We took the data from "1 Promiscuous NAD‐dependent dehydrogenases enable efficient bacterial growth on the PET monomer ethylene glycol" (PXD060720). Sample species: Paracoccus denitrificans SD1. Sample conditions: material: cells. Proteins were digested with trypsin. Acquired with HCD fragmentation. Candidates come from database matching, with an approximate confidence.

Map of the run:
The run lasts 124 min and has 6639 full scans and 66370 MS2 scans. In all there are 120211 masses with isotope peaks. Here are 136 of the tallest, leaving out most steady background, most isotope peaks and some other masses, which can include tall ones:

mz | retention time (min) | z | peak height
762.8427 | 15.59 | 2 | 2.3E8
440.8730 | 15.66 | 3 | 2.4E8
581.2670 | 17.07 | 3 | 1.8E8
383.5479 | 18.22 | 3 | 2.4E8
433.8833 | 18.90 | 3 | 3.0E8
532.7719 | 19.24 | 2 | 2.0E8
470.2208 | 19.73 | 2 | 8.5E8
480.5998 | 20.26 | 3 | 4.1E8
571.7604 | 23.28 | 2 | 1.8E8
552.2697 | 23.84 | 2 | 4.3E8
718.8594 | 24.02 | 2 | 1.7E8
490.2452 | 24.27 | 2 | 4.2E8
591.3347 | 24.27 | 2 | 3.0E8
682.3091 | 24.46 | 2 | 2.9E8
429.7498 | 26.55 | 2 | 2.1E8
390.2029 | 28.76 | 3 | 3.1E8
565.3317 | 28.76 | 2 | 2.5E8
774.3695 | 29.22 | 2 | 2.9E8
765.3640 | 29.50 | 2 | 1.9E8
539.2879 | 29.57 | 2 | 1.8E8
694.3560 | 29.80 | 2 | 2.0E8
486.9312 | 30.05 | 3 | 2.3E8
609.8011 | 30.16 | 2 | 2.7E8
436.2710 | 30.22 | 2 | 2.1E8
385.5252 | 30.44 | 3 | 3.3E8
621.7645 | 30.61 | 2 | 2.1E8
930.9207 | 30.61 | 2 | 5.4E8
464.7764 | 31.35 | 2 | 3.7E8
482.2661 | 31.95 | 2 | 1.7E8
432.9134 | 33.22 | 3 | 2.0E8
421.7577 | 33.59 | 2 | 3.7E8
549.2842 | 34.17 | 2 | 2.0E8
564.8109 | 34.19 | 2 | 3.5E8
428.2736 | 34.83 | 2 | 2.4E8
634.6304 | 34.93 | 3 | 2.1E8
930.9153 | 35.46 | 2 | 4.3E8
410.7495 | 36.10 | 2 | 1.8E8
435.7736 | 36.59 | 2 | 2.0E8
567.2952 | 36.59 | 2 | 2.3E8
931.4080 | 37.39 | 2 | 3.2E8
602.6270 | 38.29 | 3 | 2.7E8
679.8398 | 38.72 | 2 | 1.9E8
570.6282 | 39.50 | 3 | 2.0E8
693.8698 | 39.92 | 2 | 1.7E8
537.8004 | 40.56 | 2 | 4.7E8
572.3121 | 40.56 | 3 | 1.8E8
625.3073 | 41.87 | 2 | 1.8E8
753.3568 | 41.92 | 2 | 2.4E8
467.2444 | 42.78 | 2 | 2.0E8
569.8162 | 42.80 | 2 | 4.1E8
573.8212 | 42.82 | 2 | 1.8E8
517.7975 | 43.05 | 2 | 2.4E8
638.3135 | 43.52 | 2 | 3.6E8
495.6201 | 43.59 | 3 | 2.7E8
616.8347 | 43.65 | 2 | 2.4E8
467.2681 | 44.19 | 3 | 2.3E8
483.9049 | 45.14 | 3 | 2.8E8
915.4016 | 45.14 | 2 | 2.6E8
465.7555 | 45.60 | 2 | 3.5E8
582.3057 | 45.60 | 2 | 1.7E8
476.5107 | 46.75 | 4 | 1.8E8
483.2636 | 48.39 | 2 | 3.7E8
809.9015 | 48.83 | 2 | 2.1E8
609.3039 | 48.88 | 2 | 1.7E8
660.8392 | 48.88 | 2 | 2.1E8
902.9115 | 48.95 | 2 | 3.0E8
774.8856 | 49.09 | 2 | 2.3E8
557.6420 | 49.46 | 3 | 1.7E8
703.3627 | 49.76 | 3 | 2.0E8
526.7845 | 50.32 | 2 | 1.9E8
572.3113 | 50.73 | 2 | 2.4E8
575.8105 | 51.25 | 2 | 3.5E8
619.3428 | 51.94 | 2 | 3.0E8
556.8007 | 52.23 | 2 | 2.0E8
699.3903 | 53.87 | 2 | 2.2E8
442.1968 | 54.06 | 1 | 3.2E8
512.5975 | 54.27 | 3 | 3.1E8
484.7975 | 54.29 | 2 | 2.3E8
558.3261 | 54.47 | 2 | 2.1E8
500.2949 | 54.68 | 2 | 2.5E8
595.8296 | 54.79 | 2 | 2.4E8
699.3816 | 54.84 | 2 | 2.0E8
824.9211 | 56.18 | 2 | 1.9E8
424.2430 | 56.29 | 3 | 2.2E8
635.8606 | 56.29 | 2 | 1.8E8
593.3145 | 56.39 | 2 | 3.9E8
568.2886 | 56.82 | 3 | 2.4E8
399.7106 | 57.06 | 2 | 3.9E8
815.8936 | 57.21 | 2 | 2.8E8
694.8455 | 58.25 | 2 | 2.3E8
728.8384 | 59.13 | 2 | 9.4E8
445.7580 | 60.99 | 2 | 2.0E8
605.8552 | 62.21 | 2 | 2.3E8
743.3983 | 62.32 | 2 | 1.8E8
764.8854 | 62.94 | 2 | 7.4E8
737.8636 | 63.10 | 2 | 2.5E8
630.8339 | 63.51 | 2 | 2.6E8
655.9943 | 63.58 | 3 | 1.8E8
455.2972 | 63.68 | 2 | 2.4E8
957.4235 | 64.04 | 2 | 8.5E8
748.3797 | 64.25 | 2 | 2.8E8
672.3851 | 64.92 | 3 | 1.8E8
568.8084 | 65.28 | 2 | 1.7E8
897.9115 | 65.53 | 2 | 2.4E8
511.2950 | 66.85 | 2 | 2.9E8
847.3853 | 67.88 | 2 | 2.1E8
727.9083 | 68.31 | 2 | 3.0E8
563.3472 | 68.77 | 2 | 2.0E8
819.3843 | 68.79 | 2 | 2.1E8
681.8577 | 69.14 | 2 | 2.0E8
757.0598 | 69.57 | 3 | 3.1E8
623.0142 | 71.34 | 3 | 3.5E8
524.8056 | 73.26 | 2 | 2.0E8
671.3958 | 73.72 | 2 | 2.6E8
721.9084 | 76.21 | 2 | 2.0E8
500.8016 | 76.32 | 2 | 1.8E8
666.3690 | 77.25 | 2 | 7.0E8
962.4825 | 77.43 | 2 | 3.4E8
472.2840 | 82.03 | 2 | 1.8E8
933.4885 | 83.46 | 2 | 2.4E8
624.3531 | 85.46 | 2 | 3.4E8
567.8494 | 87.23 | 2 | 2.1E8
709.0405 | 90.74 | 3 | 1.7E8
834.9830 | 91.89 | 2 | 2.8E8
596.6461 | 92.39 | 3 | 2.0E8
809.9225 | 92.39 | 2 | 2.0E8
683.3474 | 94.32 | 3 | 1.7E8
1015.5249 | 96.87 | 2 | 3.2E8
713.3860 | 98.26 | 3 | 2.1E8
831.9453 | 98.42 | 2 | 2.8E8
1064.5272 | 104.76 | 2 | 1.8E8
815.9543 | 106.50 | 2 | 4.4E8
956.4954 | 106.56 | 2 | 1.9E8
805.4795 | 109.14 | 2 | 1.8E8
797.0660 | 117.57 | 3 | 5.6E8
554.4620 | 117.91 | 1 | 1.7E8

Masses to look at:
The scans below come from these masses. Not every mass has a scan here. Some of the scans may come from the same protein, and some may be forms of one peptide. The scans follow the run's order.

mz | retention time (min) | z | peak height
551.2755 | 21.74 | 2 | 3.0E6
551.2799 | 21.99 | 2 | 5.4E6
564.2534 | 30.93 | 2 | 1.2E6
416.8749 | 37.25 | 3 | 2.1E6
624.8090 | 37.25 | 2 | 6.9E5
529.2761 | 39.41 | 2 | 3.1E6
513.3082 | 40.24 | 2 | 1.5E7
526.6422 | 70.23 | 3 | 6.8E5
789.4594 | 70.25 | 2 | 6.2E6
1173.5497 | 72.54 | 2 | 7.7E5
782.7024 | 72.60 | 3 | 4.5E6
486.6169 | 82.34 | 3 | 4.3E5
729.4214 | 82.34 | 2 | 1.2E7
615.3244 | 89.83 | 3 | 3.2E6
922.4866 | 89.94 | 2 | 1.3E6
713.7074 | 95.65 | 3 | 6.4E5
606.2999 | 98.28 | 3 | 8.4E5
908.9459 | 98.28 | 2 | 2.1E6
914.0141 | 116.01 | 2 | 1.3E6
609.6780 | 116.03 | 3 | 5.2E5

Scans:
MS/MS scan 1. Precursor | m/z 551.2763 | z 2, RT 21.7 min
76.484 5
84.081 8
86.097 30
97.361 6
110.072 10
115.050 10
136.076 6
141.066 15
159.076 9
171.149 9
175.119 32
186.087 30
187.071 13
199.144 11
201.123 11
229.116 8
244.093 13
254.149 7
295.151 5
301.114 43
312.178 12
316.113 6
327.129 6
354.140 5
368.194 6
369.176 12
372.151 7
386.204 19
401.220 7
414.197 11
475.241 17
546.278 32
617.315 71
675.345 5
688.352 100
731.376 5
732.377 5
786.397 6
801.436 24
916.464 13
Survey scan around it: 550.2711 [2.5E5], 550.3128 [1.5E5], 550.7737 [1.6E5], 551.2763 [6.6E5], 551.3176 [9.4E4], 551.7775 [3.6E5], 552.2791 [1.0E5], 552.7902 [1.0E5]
Best candidate: GGADLAAAYHR - 99%
Identified fragments: 175.119 -> y1 | 312.178 -> y2 | 475.241 -> y3 | 546.278 -> y4 | 617.315 -> y5 | 688.352 -> y6 | 801.436 -> y7 | 401.220 -> y7^2 | 916.464 -> y8 | 115.050 -> b2 | 186.087 -> b3 | 301.114 -> b4 | 414.197 -> b5 | 295.151 -> y2-NH3 | 386.204 -> a5 | 159.076 -> int AD-CO | 187.071 -> int AD | 244.093 -> int GAD | 86.097 -> imm L/I | 110.072 -> imm H | 136.076 -> imm Y

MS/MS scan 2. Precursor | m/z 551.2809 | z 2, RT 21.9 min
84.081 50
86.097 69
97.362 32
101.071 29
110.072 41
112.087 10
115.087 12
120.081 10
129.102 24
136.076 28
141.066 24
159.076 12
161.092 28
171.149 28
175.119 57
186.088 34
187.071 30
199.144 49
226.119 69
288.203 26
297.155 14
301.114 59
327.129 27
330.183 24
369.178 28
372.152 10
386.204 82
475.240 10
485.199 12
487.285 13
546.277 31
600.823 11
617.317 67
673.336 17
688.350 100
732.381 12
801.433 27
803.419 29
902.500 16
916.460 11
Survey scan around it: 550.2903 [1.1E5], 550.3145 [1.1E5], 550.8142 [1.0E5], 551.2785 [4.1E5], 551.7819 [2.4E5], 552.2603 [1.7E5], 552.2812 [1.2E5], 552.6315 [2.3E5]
The same precursor as scan 1 and at about the same time. Shared peaks include that scan's b4, y1, y3, y4, y5, y6, y7 and y8.
Best candidate: GGADLAAAYHR - 90%
Identified fragments: 175.119 -> y1 | 475.240 -> y3 | 546.277 -> y4 | 617.317 -> y5 | 688.350 -> y6 | 801.433 -> y7 | 916.460 -> y8 | 186.088 -> b3 | 301.114 -> b4 | 159.076 -> int AD-CO | 187.071 -> int AD | 86.097 -> imm L/I | 110.072 -> imm H | 112.087 -> imm R-NH3 | 136.076 -> imm Y

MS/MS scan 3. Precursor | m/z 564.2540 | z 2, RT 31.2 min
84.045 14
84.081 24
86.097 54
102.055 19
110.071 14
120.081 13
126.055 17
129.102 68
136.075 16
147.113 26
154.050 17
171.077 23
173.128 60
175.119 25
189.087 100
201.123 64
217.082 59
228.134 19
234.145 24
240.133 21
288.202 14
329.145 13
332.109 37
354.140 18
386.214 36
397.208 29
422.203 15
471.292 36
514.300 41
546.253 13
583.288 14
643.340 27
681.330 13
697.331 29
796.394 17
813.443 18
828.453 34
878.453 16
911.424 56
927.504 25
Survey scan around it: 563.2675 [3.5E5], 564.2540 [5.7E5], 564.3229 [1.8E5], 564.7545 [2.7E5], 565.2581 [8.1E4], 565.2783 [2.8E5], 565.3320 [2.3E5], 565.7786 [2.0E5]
Best candidate: SEDVNWYSK - 99%
Identified fragments: 147.113 -> y1 | 234.145 -> y2 | 397.208 -> y3 | 583.288 -> y4 | 697.331 -> y5 | 796.394 -> y6 | 911.424 -> y7 | 217.082 -> b2 | 332.109 -> b3 | 129.102 -> y1-H2O | 189.087 -> a2 | 329.145 -> int DVN | 84.045 -> imm E-H2O | 84.081 -> imm K-NH3 | 102.055 -> imm E | 136.075 -> imm Y

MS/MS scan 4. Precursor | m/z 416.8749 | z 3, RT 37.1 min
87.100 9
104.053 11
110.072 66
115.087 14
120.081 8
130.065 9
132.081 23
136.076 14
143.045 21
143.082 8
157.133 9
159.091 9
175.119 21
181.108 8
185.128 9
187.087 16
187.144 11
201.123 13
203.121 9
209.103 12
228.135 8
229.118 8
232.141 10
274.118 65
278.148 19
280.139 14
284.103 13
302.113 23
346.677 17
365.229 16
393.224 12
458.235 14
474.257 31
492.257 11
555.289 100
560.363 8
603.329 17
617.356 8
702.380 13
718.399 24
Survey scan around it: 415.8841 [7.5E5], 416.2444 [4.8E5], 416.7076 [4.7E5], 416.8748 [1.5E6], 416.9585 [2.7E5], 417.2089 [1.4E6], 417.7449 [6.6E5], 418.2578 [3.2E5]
Best candidate: DWLAAHPPEGR - 99%
Identified fragments: 175.119 -> y1 | 232.141 -> y2 | 458.235 -> y4 | 555.289 -> y5 | 278.148 -> y5^2 | 346.677 -> y6^2 | 474.257 -> y9^2 | 302.113 -> b2 | 284.103 -> b2-H2O | 274.118 -> a2 | 115.087 -> int AA-CO | 143.082 -> int AA | 157.133 -> int LA-CO | 181.108 -> int AH-CO | 185.128 -> int LA | 209.103 -> int AH | 280.139 -> int AAH | 393.224 -> int LAAH | 110.072 -> imm H | 159.091 -> imm W

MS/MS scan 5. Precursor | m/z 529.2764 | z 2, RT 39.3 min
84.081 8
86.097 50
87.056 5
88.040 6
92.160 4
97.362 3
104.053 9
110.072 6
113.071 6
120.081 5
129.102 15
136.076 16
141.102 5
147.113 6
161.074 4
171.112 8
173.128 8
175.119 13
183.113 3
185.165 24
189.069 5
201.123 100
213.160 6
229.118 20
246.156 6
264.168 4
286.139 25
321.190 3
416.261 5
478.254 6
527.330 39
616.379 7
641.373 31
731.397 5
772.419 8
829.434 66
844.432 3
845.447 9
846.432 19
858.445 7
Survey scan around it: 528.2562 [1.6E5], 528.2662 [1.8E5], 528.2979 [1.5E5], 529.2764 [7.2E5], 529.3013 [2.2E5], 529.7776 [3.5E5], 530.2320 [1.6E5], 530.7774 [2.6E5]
Best candidate: DIGMNPALAR - 99%
Identified fragments: 175.119 -> y1 | 246.156 -> y2 | 527.330 -> y5 | 264.168 -> y5^2 | 641.373 -> y6 | 321.190 -> y6^2 | 772.419 -> y7 | 829.434 -> y8 | 229.118 -> b2 | 286.139 -> b3 | 88.040 -> a1 | 201.123 -> a2 | 161.074 -> int GM-CO | 171.112 -> int IG | 189.069 -> int GM | 86.097 -> imm L/I | 87.056 -> imm N | 104.053 -> imm M

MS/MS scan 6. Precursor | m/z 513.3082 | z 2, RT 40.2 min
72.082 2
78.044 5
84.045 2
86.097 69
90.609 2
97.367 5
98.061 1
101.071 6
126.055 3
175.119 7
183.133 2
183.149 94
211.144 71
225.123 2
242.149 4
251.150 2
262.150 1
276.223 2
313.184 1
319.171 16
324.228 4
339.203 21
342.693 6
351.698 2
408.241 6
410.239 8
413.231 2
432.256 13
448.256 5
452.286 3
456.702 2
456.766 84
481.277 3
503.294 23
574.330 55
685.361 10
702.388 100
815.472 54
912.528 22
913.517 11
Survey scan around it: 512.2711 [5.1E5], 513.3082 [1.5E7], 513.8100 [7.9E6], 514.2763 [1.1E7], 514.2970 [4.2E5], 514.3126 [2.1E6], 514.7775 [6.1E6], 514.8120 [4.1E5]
Best candidate: IPIQAAIGSR - 99%
Identified fragments: 175.119 -> y1 | 262.150 -> y2 | 319.171 -> y3 | 432.256 -> y4 | 503.294 -> y5 | 574.330 -> y6 | 702.388 -> y7 | 351.698 -> y7^2 | 815.472 -> y8 | 408.241 -> y8^2 | 912.528 -> y9 | 456.766 -> y9^2 | 211.144 -> b2 | 324.228 -> b3 | 452.286 -> b4 | 685.361 -> y7-NH3 | 342.693 -> y7-H2O^2 | 448.256 -> y9-NH3^2 | 183.149 -> a2 | 242.149 -> int IQ | 313.184 -> int IQA | 339.203 -> int PIQ | 410.239 -> int PIQA | 481.277 -> int PIQAA | 84.045 -> imm Q-NH3 | 86.097 -> imm L/I | 101.071 -> imm Q

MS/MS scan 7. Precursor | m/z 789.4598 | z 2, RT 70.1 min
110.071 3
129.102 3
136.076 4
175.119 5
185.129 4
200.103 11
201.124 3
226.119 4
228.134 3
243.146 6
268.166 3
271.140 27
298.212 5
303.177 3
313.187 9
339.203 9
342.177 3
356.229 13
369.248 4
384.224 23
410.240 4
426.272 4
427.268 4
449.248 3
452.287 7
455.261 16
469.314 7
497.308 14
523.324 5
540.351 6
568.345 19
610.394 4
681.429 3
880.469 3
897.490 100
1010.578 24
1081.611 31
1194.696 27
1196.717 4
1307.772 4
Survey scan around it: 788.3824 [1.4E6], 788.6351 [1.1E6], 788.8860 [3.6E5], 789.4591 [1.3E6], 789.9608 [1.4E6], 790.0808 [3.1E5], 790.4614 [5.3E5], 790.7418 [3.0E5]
Best candidate: AGAAILALPQNAALGAR - 99%
Identified fragments: 175.119 -> y1 | 303.177 -> y3 | 897.490 -> y9 | 449.248 -> y9^2 | 1010.578 -> y10 | 1081.611 -> y11 | 1194.696 -> y12 | 1307.772 -> y13 | 200.103 -> b3 | 271.140 -> b4 | 384.224 -> b5 | 497.308 -> b6 | 568.345 -> b7 | 681.429 -> b8 | 880.469 -> y9-NH3 | 243.146 -> a4 | 356.229 -> a5 | 469.314 -> a6 | 540.351 -> a7 | 185.129 -> int AI | 226.119 -> int PQ | 298.212 -> int AIL | 313.187 -> int GAAI | 339.203 -> int LPQ | 369.248 -> int AAIL | 410.240 -> int ALPQ

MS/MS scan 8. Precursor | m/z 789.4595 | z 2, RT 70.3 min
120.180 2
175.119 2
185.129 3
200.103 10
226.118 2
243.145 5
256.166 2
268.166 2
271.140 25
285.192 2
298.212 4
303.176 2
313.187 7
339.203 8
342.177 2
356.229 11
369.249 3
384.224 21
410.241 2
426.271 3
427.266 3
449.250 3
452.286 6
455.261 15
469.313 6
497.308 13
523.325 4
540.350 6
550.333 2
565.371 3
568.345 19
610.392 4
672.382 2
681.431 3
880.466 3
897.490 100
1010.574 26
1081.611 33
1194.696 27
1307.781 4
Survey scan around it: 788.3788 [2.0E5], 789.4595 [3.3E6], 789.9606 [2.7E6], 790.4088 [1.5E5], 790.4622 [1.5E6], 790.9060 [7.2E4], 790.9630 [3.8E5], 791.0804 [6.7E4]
The same precursor as scan 7 and at about the same time. Shared peaks include scan 7's y1, y3, y9, y9^2, y10, y11, y12 and y13.
Best candidate: AGAAILALPQNAALGAR - 99%
Identified fragments: 175.119 -> y1 | 303.176 -> y3 | 672.382 -> y7 | 897.490 -> y9 | 449.250 -> y9^2 | 1010.574 -> y10 | 1081.611 -> y11 | 1194.696 -> y12 | 1307.781 -> y13 | 200.103 -> b3 | 271.140 -> b4 | 384.224 -> b5 | 497.308 -> b6 | 568.345 -> b7 | 681.431 -> b8 | 880.466 -> y9-NH3 | 550.333 -> b7-H2O | 243.145 -> a4 | 356.229 -> a5 | 469.313 -> a6 | 540.350 -> a7 | 185.129 -> int AI | 226.118 -> int PQ | 256.166 -> int AAI | 298.212 -> int AIL | 313.187 -> int GAAI | 339.203 -> int LPQ | 369.249 -> int AAIL | 410.241 -> int ALPQ

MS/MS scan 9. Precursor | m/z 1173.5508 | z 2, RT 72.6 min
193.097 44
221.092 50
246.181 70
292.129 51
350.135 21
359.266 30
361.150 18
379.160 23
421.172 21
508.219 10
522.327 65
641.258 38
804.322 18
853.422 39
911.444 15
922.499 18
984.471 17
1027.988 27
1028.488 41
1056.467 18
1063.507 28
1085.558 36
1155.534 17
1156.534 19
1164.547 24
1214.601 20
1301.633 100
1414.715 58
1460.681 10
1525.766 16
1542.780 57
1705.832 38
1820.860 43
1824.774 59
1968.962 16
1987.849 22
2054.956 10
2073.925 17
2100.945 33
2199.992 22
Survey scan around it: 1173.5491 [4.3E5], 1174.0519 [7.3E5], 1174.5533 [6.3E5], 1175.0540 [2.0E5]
Best candidate: GYASFDYQISEYREDYLVK - 99%
Identified fragments: 246.181 -> y2 | 359.266 -> y3 | 522.327 -> y4 | 922.499 -> y7 | 1085.558 -> y8 | 1214.601 -> y9 | 1301.633 -> y10 | 1414.715 -> y11 | 1542.780 -> y12 | 1705.832 -> y13 | 853.422 -> y13^2 | 1820.860 -> y14 | 984.471 -> y15^2 | 2054.956 -> y16 | 1027.988 -> y16^2 | 1063.507 -> y17^2 | 221.092 -> b2 | 292.129 -> b3 | 379.160 -> b4 | 641.258 -> b6 | 804.322 -> b7 | 1824.774 -> b15 | 1987.849 -> b16 | 2100.945 -> b17 | 2199.992 -> b18 | 1525.766 -> y12-NH3 | 361.150 -> b4-H2O | 508.219 -> b5-H2O | 193.097 -> a2 | 1164.547 -> p-H2O^2 | 350.135 -> int SFD | 421.172 -> int ASFD | 1028.488 -> y16^2 iso1

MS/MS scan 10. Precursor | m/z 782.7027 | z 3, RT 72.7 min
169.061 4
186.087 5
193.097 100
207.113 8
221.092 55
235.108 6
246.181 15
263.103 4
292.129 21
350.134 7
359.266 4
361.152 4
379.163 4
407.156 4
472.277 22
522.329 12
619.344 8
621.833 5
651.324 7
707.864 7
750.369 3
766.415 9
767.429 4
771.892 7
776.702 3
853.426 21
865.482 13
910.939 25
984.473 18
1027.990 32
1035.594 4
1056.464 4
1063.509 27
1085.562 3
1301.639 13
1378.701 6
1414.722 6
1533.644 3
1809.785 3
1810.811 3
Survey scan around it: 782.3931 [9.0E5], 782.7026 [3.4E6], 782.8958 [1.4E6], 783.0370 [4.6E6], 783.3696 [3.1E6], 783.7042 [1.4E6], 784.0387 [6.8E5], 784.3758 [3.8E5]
The same neutral mass as scan 9, at another charge and at about the same time. Recurring here: that scan's y4, y8, y10, y11, y13^2, y15^2, y16^2 and y17^2.
Best candidate: GYASFDYQISEYREDYLVK - 99%
Identified fragments: 246.181 -> y2 | 359.266 -> y3 | 522.329 -> y4 | 1085.562 -> y8 | 1301.639 -> y10 | 651.324 -> y10^2 | 1414.722 -> y11 | 707.864 -> y11^2 | 771.892 -> y12^2 | 853.426 -> y13^2 | 910.939 -> y14^2 | 984.473 -> y15^2 | 1027.990 -> y16^2 | 1063.509 -> y17^2 | 221.092 -> b2 | 292.129 -> b3 | 379.163 -> b4 | 619.344 -> y5-H2O | 361.152 -> b4-H2O | 193.097 -> a2 | 776.702 -> p-H2O^3 | 207.113 -> int YA-CO | 235.108 -> int YA | 263.103 -> int FD | 350.134 -> int SFD | 407.156 -> int DYQ

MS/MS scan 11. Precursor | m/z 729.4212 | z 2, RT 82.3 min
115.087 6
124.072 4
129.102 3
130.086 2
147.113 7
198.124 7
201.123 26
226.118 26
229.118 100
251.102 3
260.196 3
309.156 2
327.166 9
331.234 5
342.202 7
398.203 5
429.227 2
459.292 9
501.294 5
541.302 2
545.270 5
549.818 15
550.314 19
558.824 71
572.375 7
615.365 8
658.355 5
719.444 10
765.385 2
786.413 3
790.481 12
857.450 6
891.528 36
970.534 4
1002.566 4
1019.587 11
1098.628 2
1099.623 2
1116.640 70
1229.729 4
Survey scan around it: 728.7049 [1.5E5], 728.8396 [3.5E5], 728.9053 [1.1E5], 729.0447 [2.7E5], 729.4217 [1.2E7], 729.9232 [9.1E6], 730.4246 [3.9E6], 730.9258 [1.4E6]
Best candidate: VEIPQTAFIQALK - 99%
Identified fragments: 147.113 -> y1 | 260.196 -> y2 | 331.234 -> y3 | 459.292 -> y4 | 572.375 -> y5 | 719.444 -> y6 | 790.481 -> y7 | 891.528 -> y8 | 1019.587 -> y9 | 1116.640 -> y10 | 558.824 -> y10^2 | 1229.729 -> y11 | 615.365 -> y11^2 | 229.118 -> b2 | 342.202 -> b3 | 129.102 -> y1-H2O | 130.086 -> y1-NH3 | 1002.566 -> y9-NH3 | 501.294 -> y9-H2O^2 | 1098.628 -> y10-H2O | 1099.623 -> y10-NH3 | 549.818 -> y10-H2O^2 | 550.314 -> y10-NH3^2 | 201.123 -> a2 | 198.124 -> int PQ-CO | 226.118 -> int PQ | 309.156 -> int PQT-H2O | 327.166 -> int PQT | 398.203 -> int PQTA | 545.270 -> int PQTAF | 658.355 -> int PQTAFI

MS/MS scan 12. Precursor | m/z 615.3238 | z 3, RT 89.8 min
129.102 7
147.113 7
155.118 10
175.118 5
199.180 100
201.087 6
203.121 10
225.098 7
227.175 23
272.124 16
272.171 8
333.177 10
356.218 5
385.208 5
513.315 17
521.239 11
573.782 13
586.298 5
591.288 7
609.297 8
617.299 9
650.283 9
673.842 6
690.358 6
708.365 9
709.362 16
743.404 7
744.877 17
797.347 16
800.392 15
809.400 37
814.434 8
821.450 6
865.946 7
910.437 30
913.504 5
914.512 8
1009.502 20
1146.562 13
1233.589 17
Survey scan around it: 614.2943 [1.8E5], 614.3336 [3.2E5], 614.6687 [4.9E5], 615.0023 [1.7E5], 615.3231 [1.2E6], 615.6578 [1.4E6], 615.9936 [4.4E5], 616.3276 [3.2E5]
Best candidate: LIEAALSHVIFEGMGEK - 99%
Identified fragments: 147.113 -> y1 | 333.177 -> y3 | 521.239 -> y5 | 650.283 -> y6 | 797.347 -> y7 | 910.437 -> y8 | 1009.502 -> y9 | 1146.562 -> y10 | 573.782 -> y10^2 | 1233.589 -> y11 | 617.299 -> y11^2 | 673.842 -> y12^2 | 709.362 -> y13^2 | 744.877 -> y14^2 | 809.400 -> y15^2 | 865.946 -> y16^2 | 227.175 -> b2 | 356.218 -> b3 | 129.102 -> y1-H2O | 800.392 -> y15-H2O^2 | 199.180 -> a2 | 201.087 -> int EA | 225.098 -> int SH | 272.124 -> int EAA | 385.208 -> int IEAA

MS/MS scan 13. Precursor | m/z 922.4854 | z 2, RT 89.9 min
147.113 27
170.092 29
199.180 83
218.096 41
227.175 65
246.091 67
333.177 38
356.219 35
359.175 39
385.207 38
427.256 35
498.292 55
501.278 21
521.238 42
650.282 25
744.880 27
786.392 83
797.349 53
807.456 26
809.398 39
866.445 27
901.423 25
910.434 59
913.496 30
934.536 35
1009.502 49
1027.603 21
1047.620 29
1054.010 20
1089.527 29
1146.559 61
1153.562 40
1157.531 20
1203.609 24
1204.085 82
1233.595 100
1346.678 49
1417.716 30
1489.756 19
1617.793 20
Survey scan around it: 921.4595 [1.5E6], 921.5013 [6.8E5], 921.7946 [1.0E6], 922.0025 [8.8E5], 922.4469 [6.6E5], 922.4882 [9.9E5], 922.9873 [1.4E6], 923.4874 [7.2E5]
The same neutral mass as scan 12, in a different charge state and at about the same time. Recurring here: that scan's y6, y7, y8, y9, y10, y11, y14^2 and y15^2.
Best candidate: LIEAALSHVIFEGMGEK - 99%
Identified fragments: 147.113 -> y1 | 333.177 -> y3 | 521.238 -> y5 | 650.282 -> y6 | 797.349 -> y7 | 910.434 -> y8 | 1009.502 -> y9 | 1146.559 -> y10 | 1233.595 -> y11 | 1346.678 -> y12 | 1417.716 -> y13 | 744.880 -> y14^2 | 1617.793 -> y15 | 809.398 -> y15^2 | 227.175 -> b2 | 356.219 -> b3 | 427.256 -> b4 | 498.292 -> b5 | 934.536 -> b9 | 1047.620 -> b10 | 199.180 -> a2 | 246.091 -> int GMG | 385.207 -> int IEAA

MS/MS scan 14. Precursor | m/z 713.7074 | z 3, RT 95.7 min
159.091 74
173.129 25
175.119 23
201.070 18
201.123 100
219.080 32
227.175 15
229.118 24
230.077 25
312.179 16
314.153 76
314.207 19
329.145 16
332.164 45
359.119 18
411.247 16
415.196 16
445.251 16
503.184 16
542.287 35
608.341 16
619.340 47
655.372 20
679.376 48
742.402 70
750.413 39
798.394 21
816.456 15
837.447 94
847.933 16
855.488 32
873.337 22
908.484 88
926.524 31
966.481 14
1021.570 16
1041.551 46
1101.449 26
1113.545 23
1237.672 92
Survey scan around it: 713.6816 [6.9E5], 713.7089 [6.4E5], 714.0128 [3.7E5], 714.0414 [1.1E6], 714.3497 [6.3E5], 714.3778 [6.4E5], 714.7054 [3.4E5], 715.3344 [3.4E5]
Best candidate: MSILVNDEPVDALSIMVHR - 90%
Identified fragments: 175.119 -> y1 | 312.179 -> y2 | 411.247 -> y3 | 542.287 -> y4 | 655.372 -> y5 | 742.402 -> y6 | 855.488 -> y7 | 926.524 -> y8 | 1041.551 -> y9 | 1237.672 -> y11 | 619.340 -> y11^2 | 798.394 -> y14^2 | 847.933 -> y15^2 | 219.080 -> b2 | 332.164 -> b3 | 445.251 -> b4 | 201.070 -> b2-H2O | 314.153 -> b3-H2O | 173.129 -> int SI-CO | 201.123 -> int SI | 227.175 -> int IL | 230.077 -> int ND | 314.207 -> int SIL | 329.145 -> int VND | 359.119 -> int NDE

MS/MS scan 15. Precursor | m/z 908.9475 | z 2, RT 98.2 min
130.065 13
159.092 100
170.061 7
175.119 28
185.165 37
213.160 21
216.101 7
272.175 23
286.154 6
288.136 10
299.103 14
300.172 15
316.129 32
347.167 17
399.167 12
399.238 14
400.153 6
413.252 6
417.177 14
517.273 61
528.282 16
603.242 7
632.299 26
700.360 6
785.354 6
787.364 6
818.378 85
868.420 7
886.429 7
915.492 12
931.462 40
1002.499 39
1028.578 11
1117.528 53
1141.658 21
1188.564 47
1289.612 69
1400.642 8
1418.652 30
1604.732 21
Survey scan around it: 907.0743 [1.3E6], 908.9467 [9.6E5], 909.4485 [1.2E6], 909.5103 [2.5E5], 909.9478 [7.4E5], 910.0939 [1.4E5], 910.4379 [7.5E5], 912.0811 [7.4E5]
Best candidate: LVWETADAIWDGLGDR - 99%
Identified fragments: 175.119 -> y1 | 347.167 -> y3 | 517.273 -> y5 | 632.299 -> y6 | 818.378 -> y7 | 931.462 -> y8 | 1002.499 -> y9 | 1117.528 -> y10 | 1188.564 -> y11 | 1289.612 -> y12 | 1418.652 -> y13 | 1604.732 -> y14 | 213.160 -> b2 | 399.238 -> b3 | 528.282 -> b4 | 700.360 -> b6 | 886.429 -> b8 | 1400.642 -> y13-H2O | 868.420 -> b8-H2O | 185.165 -> a2 | 272.175 -> int IW-CO | 286.154 -> int VW | 288.136 -> int WE-CO | 300.172 -> int IW | 316.129 -> int WE | 399.167 -> int WET-H2O | 417.177 -> int WET | 159.092 -> imm W

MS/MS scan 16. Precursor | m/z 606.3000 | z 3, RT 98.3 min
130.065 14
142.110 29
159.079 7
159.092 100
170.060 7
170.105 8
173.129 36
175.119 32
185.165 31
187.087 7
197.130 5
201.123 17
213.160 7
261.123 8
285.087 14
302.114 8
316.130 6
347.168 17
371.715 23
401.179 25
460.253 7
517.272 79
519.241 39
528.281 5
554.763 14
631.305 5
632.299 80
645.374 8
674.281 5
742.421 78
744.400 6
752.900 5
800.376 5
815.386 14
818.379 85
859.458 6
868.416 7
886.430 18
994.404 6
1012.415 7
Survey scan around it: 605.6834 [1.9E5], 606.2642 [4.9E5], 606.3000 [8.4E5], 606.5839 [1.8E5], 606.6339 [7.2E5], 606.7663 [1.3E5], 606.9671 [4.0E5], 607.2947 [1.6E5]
Same neutral mass as scan 15, in a different charge state and at about the same time. Recurring here: that scan's b2, b4, b8, y1, y3, y5, y6 and y7.
Best candidate: LVWETADAIWDGLGDR - 99%
Identified fragments: 175.119 -> y1 | 347.168 -> y3 | 460.253 -> y4 | 517.272 -> y5 | 632.299 -> y6 | 818.379 -> y7 | 213.160 -> b2 | 528.281 -> b4 | 815.386 -> b7 | 886.430 -> b8 | 800.376 -> y7-H2O | 401.179 -> y7-NH3^2 | 868.416 -> b8-H2O | 185.165 -> a2 | 302.114 -> int WD | 316.130 -> int WE | 159.092 -> imm W

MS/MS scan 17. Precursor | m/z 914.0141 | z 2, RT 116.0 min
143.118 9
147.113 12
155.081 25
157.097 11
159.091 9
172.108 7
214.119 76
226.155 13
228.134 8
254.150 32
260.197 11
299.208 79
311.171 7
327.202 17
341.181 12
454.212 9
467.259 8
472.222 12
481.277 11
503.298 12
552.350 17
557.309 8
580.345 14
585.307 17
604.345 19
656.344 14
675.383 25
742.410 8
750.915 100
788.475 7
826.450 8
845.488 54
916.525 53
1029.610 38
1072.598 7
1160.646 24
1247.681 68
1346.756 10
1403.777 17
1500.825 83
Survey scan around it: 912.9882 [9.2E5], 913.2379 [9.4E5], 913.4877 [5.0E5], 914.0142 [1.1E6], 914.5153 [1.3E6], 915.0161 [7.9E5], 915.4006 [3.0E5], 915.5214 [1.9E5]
Best candidate: VGGLPGVSMLAGLATGWIK - 99%
Identified fragments: 147.113 -> y1 | 260.197 -> y2 | 503.298 -> y4 | 604.345 -> y5 | 675.383 -> y6 | 845.488 -> y8 | 916.525 -> y9 | 1029.610 -> y10 | 1160.646 -> y11 | 1247.681 -> y12 | 1346.756 -> y13 | 1403.777 -> y14 | 1500.825 -> y15 | 750.915 -> y15^2 | 157.097 -> b2 | 214.119 -> b3 | 327.202 -> b4 | 481.277 -> b6 | 580.345 -> b7 | 742.410 -> y15-NH3^2 | 299.208 -> a4 | 552.350 -> a7 | 155.081 -> int PG | 228.134 -> int GGL | 254.150 -> int PGV | 341.181 -> int PGVS | 472.222 -> int PGVSM | 585.307 -> int PGVSML | 159.091 -> imm W

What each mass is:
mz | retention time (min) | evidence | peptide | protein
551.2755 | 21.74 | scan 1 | GGADLAAAYHR | RpsU-divergently transcribed protein (A1B4B6)
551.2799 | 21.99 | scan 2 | GGADLAAAYHR | RpsU-divergently transcribed protein (A1B4B6)
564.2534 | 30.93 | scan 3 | SEDVNWYSK | RpsU-divergently transcribed protein (A1B4B6)
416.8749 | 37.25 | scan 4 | DWLAAHPPEGR | RpsU-divergently transcribed protein (A1B4B6)
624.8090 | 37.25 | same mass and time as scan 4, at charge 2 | DWLAAHPPEGR | RpsU-divergently transcribed protein (A1B4B6)
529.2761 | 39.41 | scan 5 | DIGMNPALAR | RpsU-divergently transcribed protein (A1B4B6)
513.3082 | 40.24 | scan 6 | IPIQAAIGSR | lepA
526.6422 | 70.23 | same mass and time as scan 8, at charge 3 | AGAAILALPQNAALGAR | RpsU-divergently transcribed protein (A1B4B6)
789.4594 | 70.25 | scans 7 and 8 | AGAAILALPQNAALGAR | RpsU-divergently transcribed protein (A1B4B6)
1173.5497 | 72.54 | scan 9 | GYASFDYQISEYREDYLVK | lepA
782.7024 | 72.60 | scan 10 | GYASFDYQISEYREDYLVK | lepA
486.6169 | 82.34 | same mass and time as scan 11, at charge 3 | VEIPQTAFIQALK | lepA
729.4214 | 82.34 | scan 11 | VEIPQTAFIQALK | lepA
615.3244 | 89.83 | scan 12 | LIEAALSHVIFEGMGEK | RpsU-divergently transcribed protein (A1B4B6)
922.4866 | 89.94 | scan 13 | LIEAALSHVIFEGMGEK | RpsU-divergently transcribed protein (A1B4B6)
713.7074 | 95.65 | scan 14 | MSILVNDEPVDALSIMVHR | lepA
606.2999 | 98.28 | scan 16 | LVWETADAIWDGLGDR | RpsU-divergently transcribed protein (A1B4B6)
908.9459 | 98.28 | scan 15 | LVWETADAIWDGLGDR | RpsU-divergently transcribed protein (A1B4B6)
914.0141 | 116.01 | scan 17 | VGGLPGVSMLAGLATGWIK | RpsU-divergently transcribed protein (A1B4B6)
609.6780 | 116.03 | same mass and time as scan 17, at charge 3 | VGGLPGVSMLAGLATGWIK | RpsU-divergently transcribed protein (A1B4B6)

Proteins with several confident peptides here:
- Scans 1, 2, 3, 4, 5, 7, 8, 12, 13, 15, 16 and 17: 8 peptides of RpsU-divergently transcribed protein (Pden_2268, A1B4B6). These scans cover residues 8-24, 32-41, 47-57, 65-75, 98-139 and 186-204 of its 228 residues.
- Scans 6, 9, 10, 11 and 14: 4 peptides of Elongation factor 4 (lepA, A1BAD7). These scans cover residues 482-519, 544-553 and 599-611 of its 614 residues.